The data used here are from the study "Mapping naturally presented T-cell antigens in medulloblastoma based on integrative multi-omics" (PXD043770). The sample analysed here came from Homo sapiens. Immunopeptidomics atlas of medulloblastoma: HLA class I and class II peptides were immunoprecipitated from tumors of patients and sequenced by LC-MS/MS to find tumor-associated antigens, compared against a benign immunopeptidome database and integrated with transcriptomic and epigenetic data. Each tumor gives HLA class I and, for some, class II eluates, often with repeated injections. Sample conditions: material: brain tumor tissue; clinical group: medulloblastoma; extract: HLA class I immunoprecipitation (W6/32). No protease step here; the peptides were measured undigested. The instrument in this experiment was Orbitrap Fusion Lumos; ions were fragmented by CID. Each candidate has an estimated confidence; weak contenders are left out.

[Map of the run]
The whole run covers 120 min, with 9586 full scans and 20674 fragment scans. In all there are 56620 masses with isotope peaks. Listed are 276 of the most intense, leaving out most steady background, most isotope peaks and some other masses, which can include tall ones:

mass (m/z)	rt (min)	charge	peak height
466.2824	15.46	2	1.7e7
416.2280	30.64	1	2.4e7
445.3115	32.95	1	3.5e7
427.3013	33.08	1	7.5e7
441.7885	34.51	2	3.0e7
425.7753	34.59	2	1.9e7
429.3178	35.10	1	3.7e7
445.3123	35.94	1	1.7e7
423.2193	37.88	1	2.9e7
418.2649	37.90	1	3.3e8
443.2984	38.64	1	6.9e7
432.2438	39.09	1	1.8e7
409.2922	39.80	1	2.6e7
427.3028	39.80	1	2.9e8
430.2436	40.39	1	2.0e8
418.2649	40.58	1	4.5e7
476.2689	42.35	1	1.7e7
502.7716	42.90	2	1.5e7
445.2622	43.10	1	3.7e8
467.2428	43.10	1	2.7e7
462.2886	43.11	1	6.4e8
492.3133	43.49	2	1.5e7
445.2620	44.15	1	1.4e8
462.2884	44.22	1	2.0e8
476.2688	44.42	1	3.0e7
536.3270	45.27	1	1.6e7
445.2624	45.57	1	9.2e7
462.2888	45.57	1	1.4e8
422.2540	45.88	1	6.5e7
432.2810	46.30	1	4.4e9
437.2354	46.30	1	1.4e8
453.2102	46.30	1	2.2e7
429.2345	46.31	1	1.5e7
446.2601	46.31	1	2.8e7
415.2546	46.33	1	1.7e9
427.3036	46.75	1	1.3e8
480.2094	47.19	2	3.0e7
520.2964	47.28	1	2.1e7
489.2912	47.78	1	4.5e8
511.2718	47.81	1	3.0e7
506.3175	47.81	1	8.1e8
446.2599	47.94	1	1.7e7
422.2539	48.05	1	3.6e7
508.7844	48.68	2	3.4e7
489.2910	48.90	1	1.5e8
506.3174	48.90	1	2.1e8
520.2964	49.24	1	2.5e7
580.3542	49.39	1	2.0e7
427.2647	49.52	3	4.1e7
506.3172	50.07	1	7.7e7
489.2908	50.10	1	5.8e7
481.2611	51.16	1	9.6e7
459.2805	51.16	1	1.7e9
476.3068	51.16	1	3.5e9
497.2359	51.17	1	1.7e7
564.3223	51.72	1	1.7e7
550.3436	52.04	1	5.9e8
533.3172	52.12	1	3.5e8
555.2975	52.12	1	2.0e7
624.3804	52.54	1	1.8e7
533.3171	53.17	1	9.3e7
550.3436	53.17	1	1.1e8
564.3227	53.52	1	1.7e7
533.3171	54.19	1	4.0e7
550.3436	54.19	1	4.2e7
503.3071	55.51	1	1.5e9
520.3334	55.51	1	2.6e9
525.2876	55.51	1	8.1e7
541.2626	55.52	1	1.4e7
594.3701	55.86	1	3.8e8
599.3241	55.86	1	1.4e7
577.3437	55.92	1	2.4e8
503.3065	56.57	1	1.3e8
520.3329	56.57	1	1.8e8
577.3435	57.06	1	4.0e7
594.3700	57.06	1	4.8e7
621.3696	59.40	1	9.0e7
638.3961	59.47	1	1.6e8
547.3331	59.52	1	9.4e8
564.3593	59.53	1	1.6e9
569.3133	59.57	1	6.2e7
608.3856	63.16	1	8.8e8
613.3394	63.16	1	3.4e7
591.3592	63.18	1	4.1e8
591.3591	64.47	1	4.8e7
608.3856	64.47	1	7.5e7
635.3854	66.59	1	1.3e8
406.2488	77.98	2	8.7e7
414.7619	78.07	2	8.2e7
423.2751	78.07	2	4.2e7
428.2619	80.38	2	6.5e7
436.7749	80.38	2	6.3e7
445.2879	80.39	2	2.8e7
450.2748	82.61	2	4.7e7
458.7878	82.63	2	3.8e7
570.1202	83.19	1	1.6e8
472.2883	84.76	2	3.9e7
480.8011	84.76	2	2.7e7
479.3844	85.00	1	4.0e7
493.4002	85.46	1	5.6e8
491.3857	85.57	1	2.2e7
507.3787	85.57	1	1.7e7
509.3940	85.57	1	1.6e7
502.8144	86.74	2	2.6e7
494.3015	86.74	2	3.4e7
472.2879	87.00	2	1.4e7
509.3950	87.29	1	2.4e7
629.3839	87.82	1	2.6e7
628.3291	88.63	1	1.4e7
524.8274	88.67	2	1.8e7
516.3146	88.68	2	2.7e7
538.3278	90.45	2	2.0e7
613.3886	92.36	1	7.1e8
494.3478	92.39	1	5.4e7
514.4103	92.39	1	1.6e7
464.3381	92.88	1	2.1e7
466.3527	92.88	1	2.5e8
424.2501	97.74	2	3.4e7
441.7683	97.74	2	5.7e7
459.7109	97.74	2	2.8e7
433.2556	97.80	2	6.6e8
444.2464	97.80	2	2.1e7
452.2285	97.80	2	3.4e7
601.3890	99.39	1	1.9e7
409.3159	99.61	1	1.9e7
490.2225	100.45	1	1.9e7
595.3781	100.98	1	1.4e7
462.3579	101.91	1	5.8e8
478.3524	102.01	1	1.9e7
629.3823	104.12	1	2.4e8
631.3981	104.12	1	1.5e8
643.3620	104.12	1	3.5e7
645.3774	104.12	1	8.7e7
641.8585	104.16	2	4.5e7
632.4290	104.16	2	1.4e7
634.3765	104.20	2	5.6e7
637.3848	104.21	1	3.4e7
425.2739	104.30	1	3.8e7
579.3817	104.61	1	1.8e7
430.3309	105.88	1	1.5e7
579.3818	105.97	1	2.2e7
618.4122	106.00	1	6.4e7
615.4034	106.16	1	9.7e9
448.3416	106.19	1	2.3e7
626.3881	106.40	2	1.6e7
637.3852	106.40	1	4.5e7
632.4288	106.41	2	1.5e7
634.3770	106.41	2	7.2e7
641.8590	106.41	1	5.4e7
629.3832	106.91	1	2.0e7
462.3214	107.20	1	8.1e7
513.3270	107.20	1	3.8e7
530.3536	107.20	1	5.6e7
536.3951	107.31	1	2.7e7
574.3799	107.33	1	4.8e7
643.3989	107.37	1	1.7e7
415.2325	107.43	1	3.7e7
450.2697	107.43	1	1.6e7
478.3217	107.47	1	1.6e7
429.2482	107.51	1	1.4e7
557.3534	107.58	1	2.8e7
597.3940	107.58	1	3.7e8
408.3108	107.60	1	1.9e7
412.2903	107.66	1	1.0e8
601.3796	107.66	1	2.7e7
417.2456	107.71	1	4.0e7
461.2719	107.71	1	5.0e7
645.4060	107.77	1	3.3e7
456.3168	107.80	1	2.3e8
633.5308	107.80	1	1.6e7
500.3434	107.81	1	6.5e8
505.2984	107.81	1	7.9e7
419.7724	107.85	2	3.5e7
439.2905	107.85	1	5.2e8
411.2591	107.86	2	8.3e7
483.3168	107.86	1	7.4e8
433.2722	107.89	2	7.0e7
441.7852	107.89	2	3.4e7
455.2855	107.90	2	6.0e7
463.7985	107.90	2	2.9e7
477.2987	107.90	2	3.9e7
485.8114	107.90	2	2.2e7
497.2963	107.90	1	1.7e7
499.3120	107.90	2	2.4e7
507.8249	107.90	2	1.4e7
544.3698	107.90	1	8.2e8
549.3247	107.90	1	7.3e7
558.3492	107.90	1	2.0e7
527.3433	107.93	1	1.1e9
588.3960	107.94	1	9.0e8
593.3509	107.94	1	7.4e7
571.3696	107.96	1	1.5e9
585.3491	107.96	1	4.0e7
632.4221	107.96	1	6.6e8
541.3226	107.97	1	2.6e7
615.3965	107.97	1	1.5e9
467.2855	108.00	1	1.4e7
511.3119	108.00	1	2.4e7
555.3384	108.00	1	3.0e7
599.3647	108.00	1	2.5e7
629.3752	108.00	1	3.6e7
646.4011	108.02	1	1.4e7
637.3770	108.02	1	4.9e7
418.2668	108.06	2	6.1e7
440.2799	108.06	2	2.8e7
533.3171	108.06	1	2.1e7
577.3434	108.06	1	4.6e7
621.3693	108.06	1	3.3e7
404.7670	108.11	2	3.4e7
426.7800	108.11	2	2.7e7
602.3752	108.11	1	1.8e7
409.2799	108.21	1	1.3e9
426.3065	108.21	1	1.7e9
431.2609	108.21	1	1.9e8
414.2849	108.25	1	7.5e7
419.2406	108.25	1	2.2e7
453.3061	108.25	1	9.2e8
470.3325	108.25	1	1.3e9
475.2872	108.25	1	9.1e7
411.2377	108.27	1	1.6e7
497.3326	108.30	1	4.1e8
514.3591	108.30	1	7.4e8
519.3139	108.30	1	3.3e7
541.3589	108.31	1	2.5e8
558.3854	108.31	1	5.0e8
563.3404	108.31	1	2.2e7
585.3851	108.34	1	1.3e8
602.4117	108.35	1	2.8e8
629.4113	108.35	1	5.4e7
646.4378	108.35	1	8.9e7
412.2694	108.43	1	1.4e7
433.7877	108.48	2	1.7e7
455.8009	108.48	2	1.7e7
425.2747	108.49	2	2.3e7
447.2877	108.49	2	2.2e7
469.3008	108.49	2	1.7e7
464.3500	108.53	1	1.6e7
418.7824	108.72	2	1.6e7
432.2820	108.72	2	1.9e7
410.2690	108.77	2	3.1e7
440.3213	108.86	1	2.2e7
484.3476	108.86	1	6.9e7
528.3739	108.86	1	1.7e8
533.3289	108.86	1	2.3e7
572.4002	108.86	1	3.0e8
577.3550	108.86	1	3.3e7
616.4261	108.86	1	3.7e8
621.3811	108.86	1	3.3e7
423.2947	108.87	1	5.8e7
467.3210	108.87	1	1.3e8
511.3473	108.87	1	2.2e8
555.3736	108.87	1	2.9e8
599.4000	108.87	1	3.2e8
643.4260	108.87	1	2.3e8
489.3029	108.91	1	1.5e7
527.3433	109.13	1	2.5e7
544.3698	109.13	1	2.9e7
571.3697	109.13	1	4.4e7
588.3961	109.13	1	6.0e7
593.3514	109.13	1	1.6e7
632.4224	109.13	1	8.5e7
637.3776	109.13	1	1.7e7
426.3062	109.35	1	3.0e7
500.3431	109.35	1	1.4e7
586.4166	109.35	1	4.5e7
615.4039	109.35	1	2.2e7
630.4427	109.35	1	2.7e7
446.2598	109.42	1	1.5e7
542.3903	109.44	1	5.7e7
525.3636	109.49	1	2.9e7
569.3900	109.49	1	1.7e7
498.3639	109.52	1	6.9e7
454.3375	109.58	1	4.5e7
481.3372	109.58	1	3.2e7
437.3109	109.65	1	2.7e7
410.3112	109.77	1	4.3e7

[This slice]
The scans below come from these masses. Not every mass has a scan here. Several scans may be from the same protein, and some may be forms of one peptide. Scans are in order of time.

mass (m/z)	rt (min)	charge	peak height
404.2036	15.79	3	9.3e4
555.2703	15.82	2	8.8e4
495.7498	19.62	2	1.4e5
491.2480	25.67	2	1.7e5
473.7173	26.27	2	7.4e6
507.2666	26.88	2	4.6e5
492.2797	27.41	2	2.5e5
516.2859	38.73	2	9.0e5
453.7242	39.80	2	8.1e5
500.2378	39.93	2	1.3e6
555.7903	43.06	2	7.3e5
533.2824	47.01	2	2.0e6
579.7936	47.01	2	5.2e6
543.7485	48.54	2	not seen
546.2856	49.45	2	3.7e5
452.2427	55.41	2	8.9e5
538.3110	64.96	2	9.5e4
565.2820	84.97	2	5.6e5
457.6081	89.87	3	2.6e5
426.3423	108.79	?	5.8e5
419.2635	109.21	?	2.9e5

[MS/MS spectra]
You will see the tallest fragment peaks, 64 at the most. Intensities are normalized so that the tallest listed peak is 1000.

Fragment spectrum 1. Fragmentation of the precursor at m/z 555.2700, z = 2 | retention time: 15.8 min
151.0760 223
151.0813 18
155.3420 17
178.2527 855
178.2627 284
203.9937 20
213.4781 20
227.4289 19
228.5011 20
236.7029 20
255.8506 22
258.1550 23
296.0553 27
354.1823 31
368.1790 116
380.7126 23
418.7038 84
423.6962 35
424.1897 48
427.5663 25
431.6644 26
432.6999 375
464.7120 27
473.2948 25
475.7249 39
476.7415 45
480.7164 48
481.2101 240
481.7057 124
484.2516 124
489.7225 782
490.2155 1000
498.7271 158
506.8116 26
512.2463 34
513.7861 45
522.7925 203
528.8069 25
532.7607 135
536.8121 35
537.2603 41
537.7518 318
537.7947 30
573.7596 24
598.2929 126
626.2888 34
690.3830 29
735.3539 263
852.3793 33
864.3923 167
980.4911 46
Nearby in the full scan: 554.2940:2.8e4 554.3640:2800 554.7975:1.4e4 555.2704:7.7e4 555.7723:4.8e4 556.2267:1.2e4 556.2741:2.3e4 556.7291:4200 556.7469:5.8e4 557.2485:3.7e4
Proposed peptides: {"RTPENHENL": "secure"}
Protein: Lysine-specific demethylase 3B (KDM3B, Q7LBC6)
Assignments: 512.2463 = y4 | 626.2888 = y5 | 852.3793 = y7 | 258.1550 = b2 | 484.2516 = b4 | 598.2929 = b5 | 735.3539 = b6 | 368.1790 = b6 2+ | 864.3923 = b7 | 432.6999 = b7 2+ | 489.7225 = b8 2+ | 423.6962 = b7-H2O 2+ | 424.1897 = b7-NH3 2+ | 480.7164 = b8-H2O 2+ | 481.2101 = b8-NH3 2+

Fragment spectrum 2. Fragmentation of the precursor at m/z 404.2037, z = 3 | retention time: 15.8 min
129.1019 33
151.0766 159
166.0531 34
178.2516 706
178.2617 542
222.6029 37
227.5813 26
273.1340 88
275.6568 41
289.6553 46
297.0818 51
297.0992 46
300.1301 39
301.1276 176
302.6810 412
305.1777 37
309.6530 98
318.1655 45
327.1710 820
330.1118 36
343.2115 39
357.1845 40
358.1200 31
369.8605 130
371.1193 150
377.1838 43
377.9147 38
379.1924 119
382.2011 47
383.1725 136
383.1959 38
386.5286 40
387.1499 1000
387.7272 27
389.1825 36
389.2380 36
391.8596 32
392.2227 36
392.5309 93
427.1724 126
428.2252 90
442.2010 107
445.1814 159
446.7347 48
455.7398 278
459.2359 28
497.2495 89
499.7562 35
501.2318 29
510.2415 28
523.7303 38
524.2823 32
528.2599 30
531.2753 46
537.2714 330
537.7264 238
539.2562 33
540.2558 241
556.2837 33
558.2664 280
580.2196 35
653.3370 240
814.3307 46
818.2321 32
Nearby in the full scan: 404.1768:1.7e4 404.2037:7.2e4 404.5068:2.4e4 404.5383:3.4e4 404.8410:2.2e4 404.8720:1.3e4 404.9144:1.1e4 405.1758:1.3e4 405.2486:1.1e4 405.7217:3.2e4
Proposed peptides: {"HYGSLPQKSHG": "secure"}
Protein: Myelin basic protein (MBP, P02686)
Assignments: 300.1301 = y3 | 428.2252 = y4 | 556.2837 = y5 | 653.3370 = y6 | 327.1710 = y6 2+ | 455.7398 = y9 2+ | 537.2714 = y10 2+ | 301.1276 = b2 | 445.1814 = b4 | 558.2664 = b5 | 499.7562 = b9 2+ | 539.2562 = y5-NH3 | 318.1655 = y6-H2O 2+ | 446.7347 = y9-H2O 2+ | 427.1724 = b4-H2O | 540.2558 = b5-H2O | 273.1340 = a2

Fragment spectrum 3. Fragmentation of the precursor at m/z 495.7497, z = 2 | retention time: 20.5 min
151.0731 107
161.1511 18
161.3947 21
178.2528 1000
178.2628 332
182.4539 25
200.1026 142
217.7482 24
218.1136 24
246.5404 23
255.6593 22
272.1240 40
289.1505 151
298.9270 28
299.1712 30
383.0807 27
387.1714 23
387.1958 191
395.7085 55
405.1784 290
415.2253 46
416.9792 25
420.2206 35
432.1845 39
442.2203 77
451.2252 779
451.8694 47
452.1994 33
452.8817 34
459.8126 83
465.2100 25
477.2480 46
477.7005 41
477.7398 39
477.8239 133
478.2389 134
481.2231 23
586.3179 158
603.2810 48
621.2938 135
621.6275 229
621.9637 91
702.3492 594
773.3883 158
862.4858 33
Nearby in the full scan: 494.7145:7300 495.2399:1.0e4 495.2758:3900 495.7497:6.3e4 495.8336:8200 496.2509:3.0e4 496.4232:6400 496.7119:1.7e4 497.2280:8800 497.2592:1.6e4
Proposed peptides: {"KEM[Oxidation]PTVAQA": "secure"}
Protein: Ras-like protein family member 12 (RASL12, Q9NYN1)
Assignments: 218.1136 = y2 | 289.1505 = y3 | 586.3179 = y6 | 405.1784 = b3 | 603.2810 = b5 | 702.3492 = b6 | 773.3883 = b7 | 387.1958 = b7 2+ | 451.2252 = b8 2+ | 200.1026 = y2-H2O | 272.1240 = y3-NH3 | 387.1714 = b3-H2O | 442.2203 = b8-H2O 2+ | 299.1712 = VAQ internal

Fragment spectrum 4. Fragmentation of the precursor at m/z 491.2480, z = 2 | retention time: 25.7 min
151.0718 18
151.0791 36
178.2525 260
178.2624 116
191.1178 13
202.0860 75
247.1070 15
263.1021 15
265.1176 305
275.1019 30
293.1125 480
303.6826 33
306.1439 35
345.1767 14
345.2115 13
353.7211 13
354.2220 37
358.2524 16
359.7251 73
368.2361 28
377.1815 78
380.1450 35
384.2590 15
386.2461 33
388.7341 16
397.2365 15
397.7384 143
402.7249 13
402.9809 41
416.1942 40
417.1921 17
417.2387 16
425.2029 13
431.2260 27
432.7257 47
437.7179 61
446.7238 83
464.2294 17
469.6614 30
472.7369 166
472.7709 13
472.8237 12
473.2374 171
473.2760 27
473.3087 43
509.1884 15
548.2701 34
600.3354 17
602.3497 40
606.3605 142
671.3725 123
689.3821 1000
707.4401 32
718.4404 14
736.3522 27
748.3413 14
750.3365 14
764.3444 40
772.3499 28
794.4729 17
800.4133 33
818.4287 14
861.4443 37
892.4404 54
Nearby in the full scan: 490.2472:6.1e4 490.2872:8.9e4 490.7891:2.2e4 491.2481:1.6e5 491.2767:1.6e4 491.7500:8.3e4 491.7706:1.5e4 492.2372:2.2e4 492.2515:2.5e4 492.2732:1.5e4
Proposed peptides: {"YESEKVGVA": "secure"}
Protein: Synaptosomal-associated protein 29 (SNAP29, O95721)
Assignments: 345.2115 = y4 | 473.3087 = y5 | 602.3497 = y6 | 689.3821 = y7 | 818.4287 = y8 | 293.1125 = b2 | 380.1450 = b3 | 509.1884 = b4 | 736.3522 = b6 | 892.4404 = b8 | 446.7238 = b8 2+ | 671.3725 = y7-H2O | 800.4133 = y8-H2O | 275.1019 = b2-H2O | 437.7179 = b8-H2O 2+ | 265.1176 = a2 | 345.1767 = SEK internal | 384.2590 = KVGV internal

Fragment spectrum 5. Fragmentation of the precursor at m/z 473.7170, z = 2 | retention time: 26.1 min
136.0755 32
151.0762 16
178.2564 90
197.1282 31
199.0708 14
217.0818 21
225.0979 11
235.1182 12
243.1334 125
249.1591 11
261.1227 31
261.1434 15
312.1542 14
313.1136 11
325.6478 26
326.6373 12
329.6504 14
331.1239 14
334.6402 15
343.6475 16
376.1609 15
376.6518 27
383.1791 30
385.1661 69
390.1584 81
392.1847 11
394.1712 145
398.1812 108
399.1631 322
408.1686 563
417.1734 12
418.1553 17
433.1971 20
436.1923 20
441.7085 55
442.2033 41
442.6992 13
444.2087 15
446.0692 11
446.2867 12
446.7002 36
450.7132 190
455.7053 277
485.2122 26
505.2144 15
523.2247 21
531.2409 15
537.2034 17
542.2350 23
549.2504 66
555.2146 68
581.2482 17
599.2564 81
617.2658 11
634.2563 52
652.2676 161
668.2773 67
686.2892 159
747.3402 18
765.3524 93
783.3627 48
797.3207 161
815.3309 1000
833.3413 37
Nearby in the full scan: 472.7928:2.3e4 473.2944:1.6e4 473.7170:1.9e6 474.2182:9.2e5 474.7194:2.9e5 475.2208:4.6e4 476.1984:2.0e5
Proposed peptides: {"YPHSGGSEL": "secure"}
Protein: T-box brain protein 1 (TBR1, Q16650)
Assignments: 261.1434 = y2 | 549.2504 = y6 | 783.3627 = y8 | 392.1847 = y8 2+ | 261.1227 = b2 | 398.1812 = b3 | 485.2122 = b4 | 542.2350 = b5 | 599.2564 = b6 | 686.2892 = b7 | 343.6475 = b7 2+ | 815.3309 = b8 | 408.1686 = b8 2+ | 243.1334 = y2-H2O | 444.2087 = y5-H2O | 531.2409 = y6-H2O | 765.3524 = y8-H2O | 383.1791 = y8-H2O 2+ | 581.2482 = b6-H2O | 668.2773 = b7-H2O | 334.6402 = b7-H2O 2+ | 797.3207 = b8-H2O | 399.1631 = b8-H2O 2+ | 199.0708 = SE-H2O internal | 217.0818 = SE internal | 225.0979 = HS internal | 235.1182 = PH internal | 331.1239 = GGSE internal | 436.1923 = PHSGG internal | 523.2247 = PHSGGS internal | 136.0755 = Imm-Y

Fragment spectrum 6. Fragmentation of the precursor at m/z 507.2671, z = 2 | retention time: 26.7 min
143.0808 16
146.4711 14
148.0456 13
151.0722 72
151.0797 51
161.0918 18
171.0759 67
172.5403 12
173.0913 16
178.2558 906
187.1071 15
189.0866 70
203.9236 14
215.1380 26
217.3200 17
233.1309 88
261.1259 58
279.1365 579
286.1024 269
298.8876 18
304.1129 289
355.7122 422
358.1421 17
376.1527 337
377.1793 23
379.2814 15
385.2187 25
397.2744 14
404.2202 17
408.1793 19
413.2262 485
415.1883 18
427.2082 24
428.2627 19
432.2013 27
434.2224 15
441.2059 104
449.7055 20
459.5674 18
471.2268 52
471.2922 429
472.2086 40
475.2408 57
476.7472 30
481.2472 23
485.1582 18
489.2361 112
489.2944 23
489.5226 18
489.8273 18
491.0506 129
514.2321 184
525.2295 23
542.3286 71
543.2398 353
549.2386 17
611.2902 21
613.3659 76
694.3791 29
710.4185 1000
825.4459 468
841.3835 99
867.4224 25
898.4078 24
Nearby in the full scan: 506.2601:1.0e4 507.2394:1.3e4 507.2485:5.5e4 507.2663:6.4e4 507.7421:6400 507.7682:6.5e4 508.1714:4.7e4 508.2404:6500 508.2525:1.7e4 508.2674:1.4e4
Proposed peptides: {"STDPAAPNLK": "secure"}
Protein: Talin-1 (TLN1, Q9Y490)
Assignments: 471.2922 = y4 | 542.3286 = y5 | 613.3659 = y6 | 710.4185 = y7 | 355.7122 = y7 2+ | 825.4459 = y8 | 413.2262 = y8 2+ | 189.0866 = b2 | 304.1129 = b3 | 543.2398 = b6 | 867.4224 = b9 | 404.2202 = y8-H2O 2+ | 171.0759 = b2-H2O | 286.1024 = b3-H2O | 525.2295 = b6-H2O | 161.0918 = a2 | 143.0808 = AA internal

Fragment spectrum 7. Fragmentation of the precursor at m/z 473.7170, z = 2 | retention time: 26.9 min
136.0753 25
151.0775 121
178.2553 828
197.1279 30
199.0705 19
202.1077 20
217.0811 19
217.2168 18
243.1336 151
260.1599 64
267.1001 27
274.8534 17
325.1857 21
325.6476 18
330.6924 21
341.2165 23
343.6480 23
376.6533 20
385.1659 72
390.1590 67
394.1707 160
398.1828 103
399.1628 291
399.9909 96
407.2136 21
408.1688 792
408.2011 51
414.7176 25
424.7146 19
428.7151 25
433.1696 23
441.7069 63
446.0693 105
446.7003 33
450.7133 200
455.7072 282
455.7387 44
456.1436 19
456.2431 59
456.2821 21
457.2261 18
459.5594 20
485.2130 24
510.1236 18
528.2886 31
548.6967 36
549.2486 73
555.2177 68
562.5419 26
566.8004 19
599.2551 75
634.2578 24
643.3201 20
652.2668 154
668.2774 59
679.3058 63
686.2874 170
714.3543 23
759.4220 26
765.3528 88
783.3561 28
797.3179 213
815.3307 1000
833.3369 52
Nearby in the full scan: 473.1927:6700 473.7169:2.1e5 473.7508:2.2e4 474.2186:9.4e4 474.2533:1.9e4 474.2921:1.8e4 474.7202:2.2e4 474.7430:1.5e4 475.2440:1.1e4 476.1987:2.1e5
Same precursor as scan 5. Shared peaks include scan 5's b4, b6, b7, b7 2+, b8, b8 2+, y6 and y8.
Proposed peptides: {"YPHSGGSEL": "secure"}
Protein: T-box brain protein 1 (TBR1, Q16650)
Assignments: 549.2486 = y6 | 783.3561 = y8 | 398.1828 = b3 | 485.2130 = b4 | 599.2551 = b6 | 686.2874 = b7 | 343.6480 = b7 2+ | 815.3307 = b8 | 408.1688 = b8 2+ | 243.1336 = y2-H2O | 765.3528 = y8-H2O | 668.2774 = b7-H2O | 797.3179 = b8-H2O | 399.1628 = b8-H2O 2+ | 199.0705 = SE-H2O internal | 217.0811 = SE internal | 136.0753 = Imm-Y

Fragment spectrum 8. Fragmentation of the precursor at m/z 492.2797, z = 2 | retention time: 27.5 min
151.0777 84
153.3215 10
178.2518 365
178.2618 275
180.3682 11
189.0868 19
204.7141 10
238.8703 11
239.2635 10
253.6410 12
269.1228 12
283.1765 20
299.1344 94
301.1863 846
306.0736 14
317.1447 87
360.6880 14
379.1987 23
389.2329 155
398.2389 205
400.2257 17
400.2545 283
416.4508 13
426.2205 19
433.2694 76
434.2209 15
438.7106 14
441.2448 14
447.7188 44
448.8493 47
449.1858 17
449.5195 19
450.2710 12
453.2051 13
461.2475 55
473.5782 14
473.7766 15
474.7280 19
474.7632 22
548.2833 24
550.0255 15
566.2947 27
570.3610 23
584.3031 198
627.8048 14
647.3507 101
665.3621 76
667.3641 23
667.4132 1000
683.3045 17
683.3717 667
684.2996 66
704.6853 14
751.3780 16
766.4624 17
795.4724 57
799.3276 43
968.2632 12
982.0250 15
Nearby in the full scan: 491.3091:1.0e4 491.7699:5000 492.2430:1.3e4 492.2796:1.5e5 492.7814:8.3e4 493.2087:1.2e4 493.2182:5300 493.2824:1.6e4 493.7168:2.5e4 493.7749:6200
Proposed peptides: {"STQPGLVPGK": "secure"}
Protein: T-box brain protein 1 (TBR1, Q16650)
Assignments: 301.1863 = y3 | 400.2545 = y4 | 570.3610 = y6 | 667.4132 = y7 | 795.4724 = y8 | 398.2389 = y8 2+ | 189.0868 = b2 | 317.1447 = b3 | 584.3031 = b6 | 683.3717 = b7 | 283.1765 = y3-H2O | 299.1344 = b3-H2O | 453.2051 = b5-H2O | 566.2947 = b6-H2O | 665.3621 = b7-H2O

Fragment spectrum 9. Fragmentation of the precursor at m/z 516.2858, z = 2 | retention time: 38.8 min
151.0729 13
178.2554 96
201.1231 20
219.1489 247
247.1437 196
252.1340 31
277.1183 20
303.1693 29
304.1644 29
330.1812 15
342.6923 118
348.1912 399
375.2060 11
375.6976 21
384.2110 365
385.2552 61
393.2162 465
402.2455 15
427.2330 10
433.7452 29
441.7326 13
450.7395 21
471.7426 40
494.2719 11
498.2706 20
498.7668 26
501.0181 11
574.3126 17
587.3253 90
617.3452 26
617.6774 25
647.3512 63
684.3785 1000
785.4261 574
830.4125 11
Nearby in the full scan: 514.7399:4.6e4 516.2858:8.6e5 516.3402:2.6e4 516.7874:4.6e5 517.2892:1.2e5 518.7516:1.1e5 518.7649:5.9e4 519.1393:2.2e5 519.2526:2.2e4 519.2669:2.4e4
Proposed peptides: {"FVTPANNRL": "secure"}
Protein: T-box brain protein 1 (TBR1, Q16650)
Assignments: 402.2455 = y3 | 587.3253 = y5 | 684.3785 = y6 | 342.6923 = y6 2+ | 785.4261 = y7 | 393.2162 = y7 2+ | 247.1437 = b2 | 348.1912 = b3 | 450.7395 = b8 2+ | 384.2110 = y7-H2O 2+ | 433.7452 = y8-H2O 2+ | 330.1812 = b3-H2O | 427.2330 = b4-H2O | 498.2706 = b5-H2O | 441.7326 = b8-H2O 2+ | 219.1489 = a2 | 201.1231 = VT internal

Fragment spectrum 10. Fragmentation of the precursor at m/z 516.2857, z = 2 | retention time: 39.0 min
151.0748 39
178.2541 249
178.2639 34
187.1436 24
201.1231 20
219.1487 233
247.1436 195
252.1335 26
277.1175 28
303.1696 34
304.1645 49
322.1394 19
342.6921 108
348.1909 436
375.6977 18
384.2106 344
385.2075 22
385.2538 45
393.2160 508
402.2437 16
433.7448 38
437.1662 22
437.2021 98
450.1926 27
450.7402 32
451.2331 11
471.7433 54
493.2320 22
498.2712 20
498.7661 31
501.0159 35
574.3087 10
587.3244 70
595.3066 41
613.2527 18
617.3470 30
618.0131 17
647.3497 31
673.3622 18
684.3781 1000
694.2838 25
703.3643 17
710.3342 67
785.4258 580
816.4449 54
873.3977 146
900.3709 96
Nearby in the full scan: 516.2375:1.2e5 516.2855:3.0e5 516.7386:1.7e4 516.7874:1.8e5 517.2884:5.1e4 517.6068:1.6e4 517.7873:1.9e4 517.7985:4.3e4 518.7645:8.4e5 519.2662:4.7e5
Same precursor as scan 9 and at about the same time. Recurring here: scan 9's b3, b8 2+, y3, y5, y6, y6 2+, y7 and y7 2+.
Proposed peptides: {"FVTPANNRL": "secure"}
Protein: T-box brain protein 1 (TBR1, Q16650)
Assignments: 402.2437 = y3 | 587.3244 = y5 | 684.3781 = y6 | 342.6921 = y6 2+ | 785.4258 = y7 | 393.2160 = y7 2+ | 247.1436 = b2 | 348.1909 = b3 | 450.7402 = b8 2+ | 384.2106 = y7-H2O 2+ | 433.7448 = y8-H2O 2+ | 498.2712 = b5-H2O | 219.1487 = a2 | 201.1231 = VT internal
Further peaks fit a co-eluting peptide: SAYDGKDYI, 2+, precursor 516.24. Ions: 322.1394 = b3 | 437.1662 = b4 | 595.3066 = y5 | 710.3342 = y6 | 873.3977 = y7 | 900.3709 = b8

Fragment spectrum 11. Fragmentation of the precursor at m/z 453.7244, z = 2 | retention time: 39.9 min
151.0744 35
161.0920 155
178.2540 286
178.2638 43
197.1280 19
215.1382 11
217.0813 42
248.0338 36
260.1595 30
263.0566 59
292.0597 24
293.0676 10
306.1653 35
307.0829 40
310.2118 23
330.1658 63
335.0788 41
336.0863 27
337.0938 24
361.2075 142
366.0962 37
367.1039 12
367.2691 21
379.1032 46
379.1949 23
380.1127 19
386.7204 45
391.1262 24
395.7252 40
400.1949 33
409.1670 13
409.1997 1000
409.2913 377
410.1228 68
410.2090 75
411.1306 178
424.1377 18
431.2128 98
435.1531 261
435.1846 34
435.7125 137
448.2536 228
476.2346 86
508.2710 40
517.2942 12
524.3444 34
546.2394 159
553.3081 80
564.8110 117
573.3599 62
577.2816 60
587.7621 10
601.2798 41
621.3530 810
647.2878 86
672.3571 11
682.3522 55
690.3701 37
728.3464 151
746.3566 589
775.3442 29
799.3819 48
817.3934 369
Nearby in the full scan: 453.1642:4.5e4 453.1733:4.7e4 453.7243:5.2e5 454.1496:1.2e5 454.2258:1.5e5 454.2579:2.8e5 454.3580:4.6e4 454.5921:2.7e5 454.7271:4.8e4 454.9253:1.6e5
Proposed peptides: {"SEITDTVAA": "secure"}
Protein: Serine/threonine-protein kinase WNK1 (WNK1, Q9H4A3)
Assignments: 161.0920 = y2 | 260.1595 = y3 | 361.2075 = y4 | 476.2346 = y5 | 577.2816 = y6 | 690.3701 = y7 | 217.0813 = b2 | 330.1658 = b3 | 431.2128 = b4 | 546.2394 = b5 | 647.2878 = b6 | 746.3566 = b7 | 817.3934 = b8 | 672.3571 = y7-H2O | 728.3464 = b7-H2O | 799.3819 = b8-H2O

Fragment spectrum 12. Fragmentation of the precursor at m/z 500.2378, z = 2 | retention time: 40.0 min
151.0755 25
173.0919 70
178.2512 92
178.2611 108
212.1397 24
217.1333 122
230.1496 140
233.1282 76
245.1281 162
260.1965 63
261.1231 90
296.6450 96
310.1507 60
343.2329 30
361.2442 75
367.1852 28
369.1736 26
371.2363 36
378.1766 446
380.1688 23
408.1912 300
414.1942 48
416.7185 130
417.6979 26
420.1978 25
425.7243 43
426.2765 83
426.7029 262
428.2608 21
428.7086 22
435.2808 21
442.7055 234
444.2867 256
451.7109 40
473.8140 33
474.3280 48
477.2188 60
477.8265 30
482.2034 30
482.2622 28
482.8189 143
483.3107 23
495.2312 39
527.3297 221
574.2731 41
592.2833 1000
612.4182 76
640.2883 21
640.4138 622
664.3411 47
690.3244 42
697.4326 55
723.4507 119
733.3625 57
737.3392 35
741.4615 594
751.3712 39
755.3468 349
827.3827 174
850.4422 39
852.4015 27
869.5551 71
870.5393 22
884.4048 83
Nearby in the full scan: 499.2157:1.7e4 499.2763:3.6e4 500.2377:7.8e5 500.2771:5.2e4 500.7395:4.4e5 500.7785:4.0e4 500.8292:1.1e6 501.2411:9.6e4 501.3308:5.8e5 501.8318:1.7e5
Proposed peptides: {"FPYPGQHGP": "secure"}
Protein: T-box brain protein 1 (TBR1, Q16650)
Assignments: 173.0919 = y2 | 310.1507 = y3 | 495.2312 = y5 | 592.2833 = y6 | 296.6450 = y6 2+ | 755.3468 = y7 | 378.1766 = y7 2+ | 852.4015 = y8 | 426.7029 = y8 2+ | 245.1281 = b2 | 408.1912 = b3 | 690.3244 = b6 | 827.3827 = b7 | 414.1942 = b7 2+ | 884.4048 = b8 | 442.7055 = b8 2+ | 420.1978 = y4-H2O | 217.1333 = a2 | 233.1282 = PY-CO internal | 261.1231 = PY internal | 380.1688 = GQHG internal | 477.2188 = PGQHG internal
Further peaks fit a co-eluting peptide: RTIGVITKL, 2+, precursor 500.83. Ions: 260.1965 = y2 | 361.2442 = y3 | 428.2608 = b4 | 474.3280 = y4 | 527.3297 = b5 | 640.4138 = b6 | 741.4615 = b7 | 869.5551 = b8

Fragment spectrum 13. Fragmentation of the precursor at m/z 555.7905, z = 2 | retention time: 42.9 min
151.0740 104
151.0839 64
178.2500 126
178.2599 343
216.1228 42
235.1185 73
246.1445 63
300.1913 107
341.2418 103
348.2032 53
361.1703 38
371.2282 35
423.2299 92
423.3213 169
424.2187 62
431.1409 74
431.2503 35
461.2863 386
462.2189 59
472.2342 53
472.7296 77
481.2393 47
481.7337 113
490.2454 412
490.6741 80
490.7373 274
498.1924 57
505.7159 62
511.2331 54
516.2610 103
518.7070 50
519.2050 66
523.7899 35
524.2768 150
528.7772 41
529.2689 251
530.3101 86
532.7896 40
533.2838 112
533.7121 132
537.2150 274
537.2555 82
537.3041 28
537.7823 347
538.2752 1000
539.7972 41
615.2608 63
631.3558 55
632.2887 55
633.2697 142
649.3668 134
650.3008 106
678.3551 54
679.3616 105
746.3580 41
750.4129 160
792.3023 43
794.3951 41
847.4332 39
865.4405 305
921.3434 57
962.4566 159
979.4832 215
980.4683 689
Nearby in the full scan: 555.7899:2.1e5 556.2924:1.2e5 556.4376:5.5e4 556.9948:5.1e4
Proposed peptides: {"HPIISTTDNL": "secure"}
Protein: T-box brain protein 1 (TBR1, Q16650)
Assignments: 246.1445 = y2 | 361.1703 = y3 | 462.2189 = y4 | 650.3008 = y6 | 235.1185 = b2 | 348.2032 = b3 | 461.2863 = b4 | 649.3668 = b6 | 750.4129 = b7 | 865.4405 = b8 | 979.4832 = b9 | 490.2454 = b9 2+ | 632.2887 = y6-H2O | 633.2697 = y6-NH3 | 746.3580 = y7-NH3 | 530.3101 = b5-H2O | 631.3558 = b6-H2O | 847.4332 = b8-H2O | 424.2187 = b8-H2O 2+ | 962.4566 = b9-NH3 | 481.2393 = b9-H2O 2+ | 481.7337 = b9-NH3 2+

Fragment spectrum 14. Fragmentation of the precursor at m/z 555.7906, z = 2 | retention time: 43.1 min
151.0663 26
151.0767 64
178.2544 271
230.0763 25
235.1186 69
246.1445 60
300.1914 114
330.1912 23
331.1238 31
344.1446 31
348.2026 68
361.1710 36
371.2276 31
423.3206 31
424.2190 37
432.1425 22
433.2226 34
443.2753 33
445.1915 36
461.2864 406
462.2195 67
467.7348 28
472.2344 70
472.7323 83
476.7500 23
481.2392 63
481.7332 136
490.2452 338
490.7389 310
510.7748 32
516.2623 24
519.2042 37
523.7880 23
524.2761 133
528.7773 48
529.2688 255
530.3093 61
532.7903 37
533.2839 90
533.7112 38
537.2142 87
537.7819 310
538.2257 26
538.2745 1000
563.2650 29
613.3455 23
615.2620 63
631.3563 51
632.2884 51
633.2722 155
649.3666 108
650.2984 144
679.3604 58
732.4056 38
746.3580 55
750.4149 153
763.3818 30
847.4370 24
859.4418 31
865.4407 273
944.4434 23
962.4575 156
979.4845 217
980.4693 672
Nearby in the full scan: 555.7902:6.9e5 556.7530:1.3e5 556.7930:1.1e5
Same precursor as scan 13 and at about the same time. Recurring here: that scan's b7, b8, b9, b9 2+, y2, y3, y4 and y6.
Proposed peptides: {"HPIISTTDNL": "secure"}
Protein: T-box brain protein 1 (TBR1, Q16650)
Assignments: 246.1445 = y2 | 361.1710 = y3 | 462.2195 = y4 | 563.2650 = y5 | 650.2984 = y6 | 763.3818 = y7 | 235.1186 = b2 | 348.2026 = b3 | 461.2864 = b4 | 649.3666 = b6 | 750.4149 = b7 | 865.4407 = b8 | 433.2226 = b8 2+ | 979.4845 = b9 | 490.2452 = b9 2+ | 344.1446 = y3-NH3 | 445.1915 = y4-NH3 | 632.2884 = y6-H2O | 633.2722 = y6-NH3 | 746.3580 = y7-NH3 | 859.4418 = y8-NH3 | 330.1912 = b3-H2O | 443.2753 = b4-H2O | 530.3093 = b5-H2O | 631.3563 = b6-H2O | 732.4056 = b7-H2O | 847.4370 = b8-H2O | 424.2190 = b8-H2O 2+ | 962.4575 = b9-NH3 | 481.2392 = b9-H2O 2+ | 481.7332 = b9-NH3 2+ | 230.0763 = DN internal | 331.1238 = TDN internal

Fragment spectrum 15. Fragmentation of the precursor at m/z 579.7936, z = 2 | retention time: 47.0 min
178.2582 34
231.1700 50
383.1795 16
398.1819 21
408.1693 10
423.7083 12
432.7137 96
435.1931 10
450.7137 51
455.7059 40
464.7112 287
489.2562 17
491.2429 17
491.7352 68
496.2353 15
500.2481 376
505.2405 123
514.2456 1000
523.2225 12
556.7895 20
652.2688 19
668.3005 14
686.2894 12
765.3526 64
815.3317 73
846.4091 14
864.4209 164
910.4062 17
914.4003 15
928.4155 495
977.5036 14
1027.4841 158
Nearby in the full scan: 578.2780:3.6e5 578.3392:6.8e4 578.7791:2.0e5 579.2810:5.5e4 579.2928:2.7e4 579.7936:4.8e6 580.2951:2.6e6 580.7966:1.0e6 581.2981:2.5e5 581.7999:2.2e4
Against scan 5, the neutral mass is about 212.15 Da heavier. The peaks in common include that scan's b3, b7, b8 and b8 2+.
Proposed peptides: {"YPHSGGSELVL": "secure"}
Protein: T-box brain protein 1 (TBR1, Q16650)
Assignments: 231.1700 = y2 | 398.1819 = b3 | 686.2894 = b7 | 815.3317 = b8 | 408.1693 = b8 2+ | 928.4155 = b9 | 464.7112 = b9 2+ | 1027.4841 = b10 | 514.2456 = b10 2+ | 977.5036 = y10-H2O | 489.2562 = y10-H2O 2+ | 910.4062 = b9-H2O | 455.7059 = b9-H2O 2+ | 505.2405 = b10-H2O 2+ | 523.2225 = PHSGGS internal

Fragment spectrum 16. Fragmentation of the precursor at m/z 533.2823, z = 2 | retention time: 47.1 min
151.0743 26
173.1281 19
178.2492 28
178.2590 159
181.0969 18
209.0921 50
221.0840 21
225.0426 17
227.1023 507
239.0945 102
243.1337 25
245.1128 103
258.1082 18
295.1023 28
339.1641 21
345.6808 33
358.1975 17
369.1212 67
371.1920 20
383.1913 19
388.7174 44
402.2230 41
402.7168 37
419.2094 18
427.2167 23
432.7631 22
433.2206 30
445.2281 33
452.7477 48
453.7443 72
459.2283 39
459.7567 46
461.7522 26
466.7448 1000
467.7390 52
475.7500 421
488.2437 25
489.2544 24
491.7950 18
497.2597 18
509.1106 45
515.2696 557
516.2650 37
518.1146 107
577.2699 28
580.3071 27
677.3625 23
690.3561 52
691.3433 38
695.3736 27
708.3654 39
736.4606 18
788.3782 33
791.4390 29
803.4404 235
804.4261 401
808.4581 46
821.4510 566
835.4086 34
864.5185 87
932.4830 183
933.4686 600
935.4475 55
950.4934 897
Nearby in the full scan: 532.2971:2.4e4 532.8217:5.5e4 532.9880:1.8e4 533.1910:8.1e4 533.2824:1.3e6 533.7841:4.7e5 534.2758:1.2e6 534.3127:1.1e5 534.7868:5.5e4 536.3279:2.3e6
Proposed peptides: {"QEISHLIEP": "secure"}
Protein: Talin-1 (TLN1, Q9Y490)
Assignments: 245.1128 = y2 | 358.1975 = y3 | 695.3736 = y6 | 808.4581 = y7 | 258.1082 = b2 | 371.1920 = b3 | 708.3654 = b6 | 821.4510 = b7 | 950.4934 = b8 | 475.7500 = b8 2+ | 227.1023 = y2-H2O | 677.3625 = y6-H2O | 577.2699 = b5-H2O | 690.3561 = b6-H2O | 691.3433 = b6-NH3 | 345.6808 = b6-H2O 2+ | 803.4404 = b7-H2O | 804.4261 = b7-NH3 | 402.2230 = b7-H2O 2+ | 402.7168 = b7-NH3 2+ | 932.4830 = b8-H2O | 933.4686 = b8-NH3 | 466.7448 = b8-H2O 2+ | 243.1337 = EI internal

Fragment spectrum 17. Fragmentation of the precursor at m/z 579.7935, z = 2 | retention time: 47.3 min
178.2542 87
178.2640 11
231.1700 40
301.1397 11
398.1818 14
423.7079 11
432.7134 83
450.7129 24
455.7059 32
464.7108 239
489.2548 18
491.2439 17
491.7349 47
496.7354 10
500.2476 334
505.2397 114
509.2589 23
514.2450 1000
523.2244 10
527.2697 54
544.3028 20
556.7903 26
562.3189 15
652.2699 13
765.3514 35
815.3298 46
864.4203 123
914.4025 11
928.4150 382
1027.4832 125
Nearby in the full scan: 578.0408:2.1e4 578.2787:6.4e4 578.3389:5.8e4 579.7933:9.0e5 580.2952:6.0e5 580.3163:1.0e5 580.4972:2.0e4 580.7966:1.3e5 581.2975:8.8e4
The same precursor as scan 15 and at about the same time. Recurring here: scan 15's b3, b8, b9, b9 2+, b10, b10 2+ and y2.
Proposed peptides: {"YPHSGGSELVL": "probable"}
Protein: T-box brain protein 1 (TBR1, Q16650)
Assignments: 231.1700 = y2 | 398.1818 = b3 | 815.3298 = b8 | 928.4150 = b9 | 464.7108 = b9 2+ | 1027.4832 = b10 | 514.2450 = b10 2+ | 489.2548 = y10-H2O 2+ | 455.7059 = b9-H2O 2+ | 505.2397 = b10-H2O 2+ | 523.2244 = PHSGGS internal

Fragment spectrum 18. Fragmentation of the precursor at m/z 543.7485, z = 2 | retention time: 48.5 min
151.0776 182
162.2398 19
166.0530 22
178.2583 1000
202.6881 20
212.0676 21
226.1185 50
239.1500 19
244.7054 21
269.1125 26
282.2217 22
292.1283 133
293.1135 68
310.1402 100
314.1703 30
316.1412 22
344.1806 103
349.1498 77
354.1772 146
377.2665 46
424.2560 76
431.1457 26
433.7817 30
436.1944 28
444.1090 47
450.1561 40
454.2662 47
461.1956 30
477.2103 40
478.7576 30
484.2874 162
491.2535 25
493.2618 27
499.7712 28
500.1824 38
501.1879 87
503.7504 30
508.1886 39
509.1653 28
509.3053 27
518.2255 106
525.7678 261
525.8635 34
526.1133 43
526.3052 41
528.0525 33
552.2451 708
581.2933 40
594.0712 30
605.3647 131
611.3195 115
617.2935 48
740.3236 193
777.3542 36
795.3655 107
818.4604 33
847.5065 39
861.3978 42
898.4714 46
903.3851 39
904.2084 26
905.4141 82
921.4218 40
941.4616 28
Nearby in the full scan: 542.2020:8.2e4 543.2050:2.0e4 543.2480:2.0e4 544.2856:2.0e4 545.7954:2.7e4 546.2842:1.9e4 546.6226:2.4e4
Proposed peptides: {"AGYPYPQQY": "favoured"}
Protein: T-box brain protein 1 (TBR1, Q16650), if the peptide is right
Assignments: 310.1402 = y2 | 795.3655 = y6 | 292.1283 = b3 | 552.2451 = b5 | 777.3542 = b7 | 905.4141 = b8 | 293.1135 = y2-NH3 | 518.2255 = y4-NH3 | 354.1772 = PQQ internal

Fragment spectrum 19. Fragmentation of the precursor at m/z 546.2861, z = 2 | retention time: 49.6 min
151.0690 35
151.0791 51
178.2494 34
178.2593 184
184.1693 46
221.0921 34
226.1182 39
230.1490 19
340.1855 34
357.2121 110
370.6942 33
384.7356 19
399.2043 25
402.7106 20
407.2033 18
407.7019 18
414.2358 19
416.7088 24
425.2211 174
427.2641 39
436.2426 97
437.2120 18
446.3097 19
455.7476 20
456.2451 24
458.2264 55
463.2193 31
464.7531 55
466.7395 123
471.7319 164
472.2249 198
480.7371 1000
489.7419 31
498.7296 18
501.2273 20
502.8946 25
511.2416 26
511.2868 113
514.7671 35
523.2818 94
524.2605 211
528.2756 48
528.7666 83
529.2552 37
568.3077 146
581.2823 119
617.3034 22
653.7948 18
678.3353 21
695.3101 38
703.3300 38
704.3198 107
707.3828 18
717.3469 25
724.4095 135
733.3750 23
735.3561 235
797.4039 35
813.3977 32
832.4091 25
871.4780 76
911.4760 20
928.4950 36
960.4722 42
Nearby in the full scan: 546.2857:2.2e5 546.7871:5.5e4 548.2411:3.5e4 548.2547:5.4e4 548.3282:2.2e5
Proposed peptides: {"YGFRGPGPQL": "secure"}
Protein: Chromogranin-A (CHGA, P10645)
Assignments: 357.2121 = y3 | 414.2358 = y4 | 511.2868 = y5 | 568.3077 = y6 | 724.4095 = y7 | 871.4780 = y8 | 436.2426 = y8 2+ | 928.4950 = y9 | 464.7531 = y9 2+ | 221.0921 = b2 | 524.2605 = b4 | 581.2823 = b5 | 678.3353 = b6 | 735.3561 = b7 | 832.4091 = b8 | 416.7088 = b8 2+ | 960.4722 = b9 | 480.7371 = b9 2+ | 340.1855 = y3-NH3 | 707.3828 = y7-NH3 | 911.4760 = y9-NH3 | 717.3469 = b7-H2O | 407.7019 = b8-H2O 2+ | 471.7319 = b9-H2O 2+ | 472.2249 = b9-NH3 2+ | 226.1182 = PQ internal

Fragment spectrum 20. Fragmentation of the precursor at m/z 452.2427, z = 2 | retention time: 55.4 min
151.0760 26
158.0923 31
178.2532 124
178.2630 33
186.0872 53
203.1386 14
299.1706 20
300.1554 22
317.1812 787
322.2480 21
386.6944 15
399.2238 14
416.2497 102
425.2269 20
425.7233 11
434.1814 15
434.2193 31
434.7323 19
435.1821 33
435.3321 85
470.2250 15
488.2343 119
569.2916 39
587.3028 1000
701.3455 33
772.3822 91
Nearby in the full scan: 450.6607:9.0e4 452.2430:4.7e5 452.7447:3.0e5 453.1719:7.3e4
Proposed peptides: {"ATSDLVNAI": "secure"}
Protein: Talin-1 (TLN1, Q9Y490)
Assignments: 203.1386 = y2 | 317.1812 = y3 | 416.2497 = y4 | 488.2343 = b5 | 587.3028 = b6 | 701.3455 = b7 | 772.3822 = b8 | 299.1706 = y3-H2O | 300.1554 = y3-NH3 | 399.2238 = y4-NH3 | 470.2250 = b5-H2O | 569.2916 = b6-H2O | 158.0923 = NA-CO internal | 186.0872 = NA internal

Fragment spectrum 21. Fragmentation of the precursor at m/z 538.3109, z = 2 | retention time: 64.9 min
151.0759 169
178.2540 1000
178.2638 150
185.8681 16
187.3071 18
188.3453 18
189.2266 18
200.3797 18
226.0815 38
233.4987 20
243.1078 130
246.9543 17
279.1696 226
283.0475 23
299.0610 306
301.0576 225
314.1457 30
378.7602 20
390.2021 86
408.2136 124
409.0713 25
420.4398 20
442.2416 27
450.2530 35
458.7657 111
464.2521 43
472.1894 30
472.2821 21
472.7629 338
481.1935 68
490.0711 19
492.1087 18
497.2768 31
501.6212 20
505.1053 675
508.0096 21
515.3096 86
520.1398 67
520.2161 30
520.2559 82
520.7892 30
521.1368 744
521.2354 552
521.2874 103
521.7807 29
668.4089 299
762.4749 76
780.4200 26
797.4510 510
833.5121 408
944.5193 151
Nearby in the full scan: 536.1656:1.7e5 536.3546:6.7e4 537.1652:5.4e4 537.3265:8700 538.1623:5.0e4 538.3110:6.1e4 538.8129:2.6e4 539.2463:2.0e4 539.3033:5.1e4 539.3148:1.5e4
Proposed peptides: {"NQAKLIEFL": "secure"}
Protein: Calcium-binding protein 39 (CAB39, Q9Y376)
Assignments: 279.1696 = y2 | 408.2136 = y3 | 762.4749 = y6 | 833.5121 = y7 | 243.1078 = b2 | 314.1457 = b3 | 442.2416 = b4 | 668.4089 = b6 | 797.4510 = b7 | 944.5193 = b8 | 472.7629 = b8 2+ | 390.2021 = y3-H2O | 472.2821 = y8-H2O 2+ | 226.0815 = b2-NH3 | 780.4200 = b7-NH3 | 464.2521 = b8-NH3 2+

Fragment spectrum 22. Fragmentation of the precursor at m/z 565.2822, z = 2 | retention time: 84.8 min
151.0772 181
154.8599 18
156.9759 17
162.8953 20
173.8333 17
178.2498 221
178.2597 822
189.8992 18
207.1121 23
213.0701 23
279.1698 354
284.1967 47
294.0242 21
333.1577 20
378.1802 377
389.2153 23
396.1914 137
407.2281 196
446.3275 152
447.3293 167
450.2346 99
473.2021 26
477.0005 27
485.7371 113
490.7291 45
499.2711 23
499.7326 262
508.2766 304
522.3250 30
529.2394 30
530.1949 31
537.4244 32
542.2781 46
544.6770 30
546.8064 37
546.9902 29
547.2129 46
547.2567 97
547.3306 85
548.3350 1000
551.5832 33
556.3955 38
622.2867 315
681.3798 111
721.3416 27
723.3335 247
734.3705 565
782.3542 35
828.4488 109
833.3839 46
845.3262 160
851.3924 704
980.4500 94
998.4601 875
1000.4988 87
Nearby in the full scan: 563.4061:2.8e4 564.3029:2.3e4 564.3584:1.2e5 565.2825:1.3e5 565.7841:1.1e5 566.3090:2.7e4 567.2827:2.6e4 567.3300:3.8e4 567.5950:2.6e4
Proposed peptides: {"FTFPETQFI": "secure"}
Protein: T-box brain protein 1 (TBR1, Q16650)
Assignments: 279.1698 = y2 | 407.2281 = y3 | 508.2766 = y4 | 734.3705 = y6 | 396.1914 = b3 | 622.2867 = b5 | 723.3335 = b6 | 851.3924 = b7 | 998.4601 = b8 | 389.2153 = y3-H2O | 378.1802 = b3-H2O | 833.3839 = b7-H2O | 980.4500 = b8-H2O

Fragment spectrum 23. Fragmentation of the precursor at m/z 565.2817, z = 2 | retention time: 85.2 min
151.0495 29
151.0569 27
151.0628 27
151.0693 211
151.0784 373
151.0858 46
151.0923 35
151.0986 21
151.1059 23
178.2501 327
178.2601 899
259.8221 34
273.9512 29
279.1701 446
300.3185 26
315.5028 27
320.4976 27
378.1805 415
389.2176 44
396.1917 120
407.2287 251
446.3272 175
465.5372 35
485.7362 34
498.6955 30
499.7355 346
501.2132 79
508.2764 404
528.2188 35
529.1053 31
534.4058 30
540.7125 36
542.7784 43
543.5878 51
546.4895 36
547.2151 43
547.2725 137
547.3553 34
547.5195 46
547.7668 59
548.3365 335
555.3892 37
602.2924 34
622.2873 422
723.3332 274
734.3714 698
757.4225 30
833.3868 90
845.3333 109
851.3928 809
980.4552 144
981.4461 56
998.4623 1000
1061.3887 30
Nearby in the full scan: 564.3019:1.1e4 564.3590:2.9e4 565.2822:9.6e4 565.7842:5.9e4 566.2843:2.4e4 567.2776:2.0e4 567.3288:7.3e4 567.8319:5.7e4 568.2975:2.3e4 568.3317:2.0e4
The same precursor as scan 22 and at about the same time. Shared peaks include that scan's b5, b6, b7, b8, y2, y3, y4 and y6.
Proposed peptides: {"FTFPETQFI": "secure"}
Protein: T-box brain protein 1 (TBR1, Q16650)
Assignments: 279.1701 = y2 | 407.2287 = y3 | 508.2764 = y4 | 734.3714 = y6 | 396.1917 = b3 | 622.2873 = b5 | 723.3332 = b6 | 851.3928 = b7 | 998.4623 = b8 | 389.2176 = y3-H2O | 378.1805 = b3-H2O | 833.3868 = b7-H2O | 980.4552 = b8-H2O

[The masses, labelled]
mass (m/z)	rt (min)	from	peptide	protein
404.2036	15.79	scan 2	HYGSLPQKSHG	MBP
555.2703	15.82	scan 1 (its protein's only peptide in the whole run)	RTPENHENL	KDM3B (rests on one peptide)
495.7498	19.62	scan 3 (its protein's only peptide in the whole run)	KEM[Oxidation]PTVAQA	RASL12 (rests on one peptide)
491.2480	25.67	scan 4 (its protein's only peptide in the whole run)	YESEKVGVA	SNAP29 (rests on one peptide)
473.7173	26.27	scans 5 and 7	YPHSGGSEL	TBR1
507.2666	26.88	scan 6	STDPAAPNLK	TLN1
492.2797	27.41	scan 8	STQPGLVPGK	TBR1
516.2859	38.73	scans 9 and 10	FVTPANNRL	TBR1
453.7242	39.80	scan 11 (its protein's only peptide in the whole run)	SEITDTVAA	WNK1 (rests on one peptide)
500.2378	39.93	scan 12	FPYPGQHGP	TBR1
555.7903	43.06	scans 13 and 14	HPIISTTDNL	TBR1
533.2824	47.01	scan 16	QEISHLIEP	TLN1
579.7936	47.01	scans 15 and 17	YPHSGGSELVL	TBR1
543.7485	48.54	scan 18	AGYPYPQQY (uncertain)	TBR1, if the peptide is right
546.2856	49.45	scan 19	YGFRGPGPQL	CHGA
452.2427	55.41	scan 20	ATSDLVNAI	TLN1
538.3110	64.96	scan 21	NQAKLIEFL	CAB39
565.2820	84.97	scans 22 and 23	FTFPETQFI	TBR1
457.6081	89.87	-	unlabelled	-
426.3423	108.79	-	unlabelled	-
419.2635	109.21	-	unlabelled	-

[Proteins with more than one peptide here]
- Scans 5, 7, 8, 9, 10, 12, 13, 14, 15, 17, 22 and 23: 7 peptides of T-box brain protein 1 (TBR1, Q16650). These scans cover residues 24-34, 37-46, 124-132, 194-203, 359-367 and 485-493 of its 682 residues. Scan 18 may belong here too.
- Scans 6, 16 and 20: 3 peptides of Talin-1 (TLN1, Q9Y490). These scans cover residues 832-840, 1323-1332 and 1707-1715 of its 2541 residues.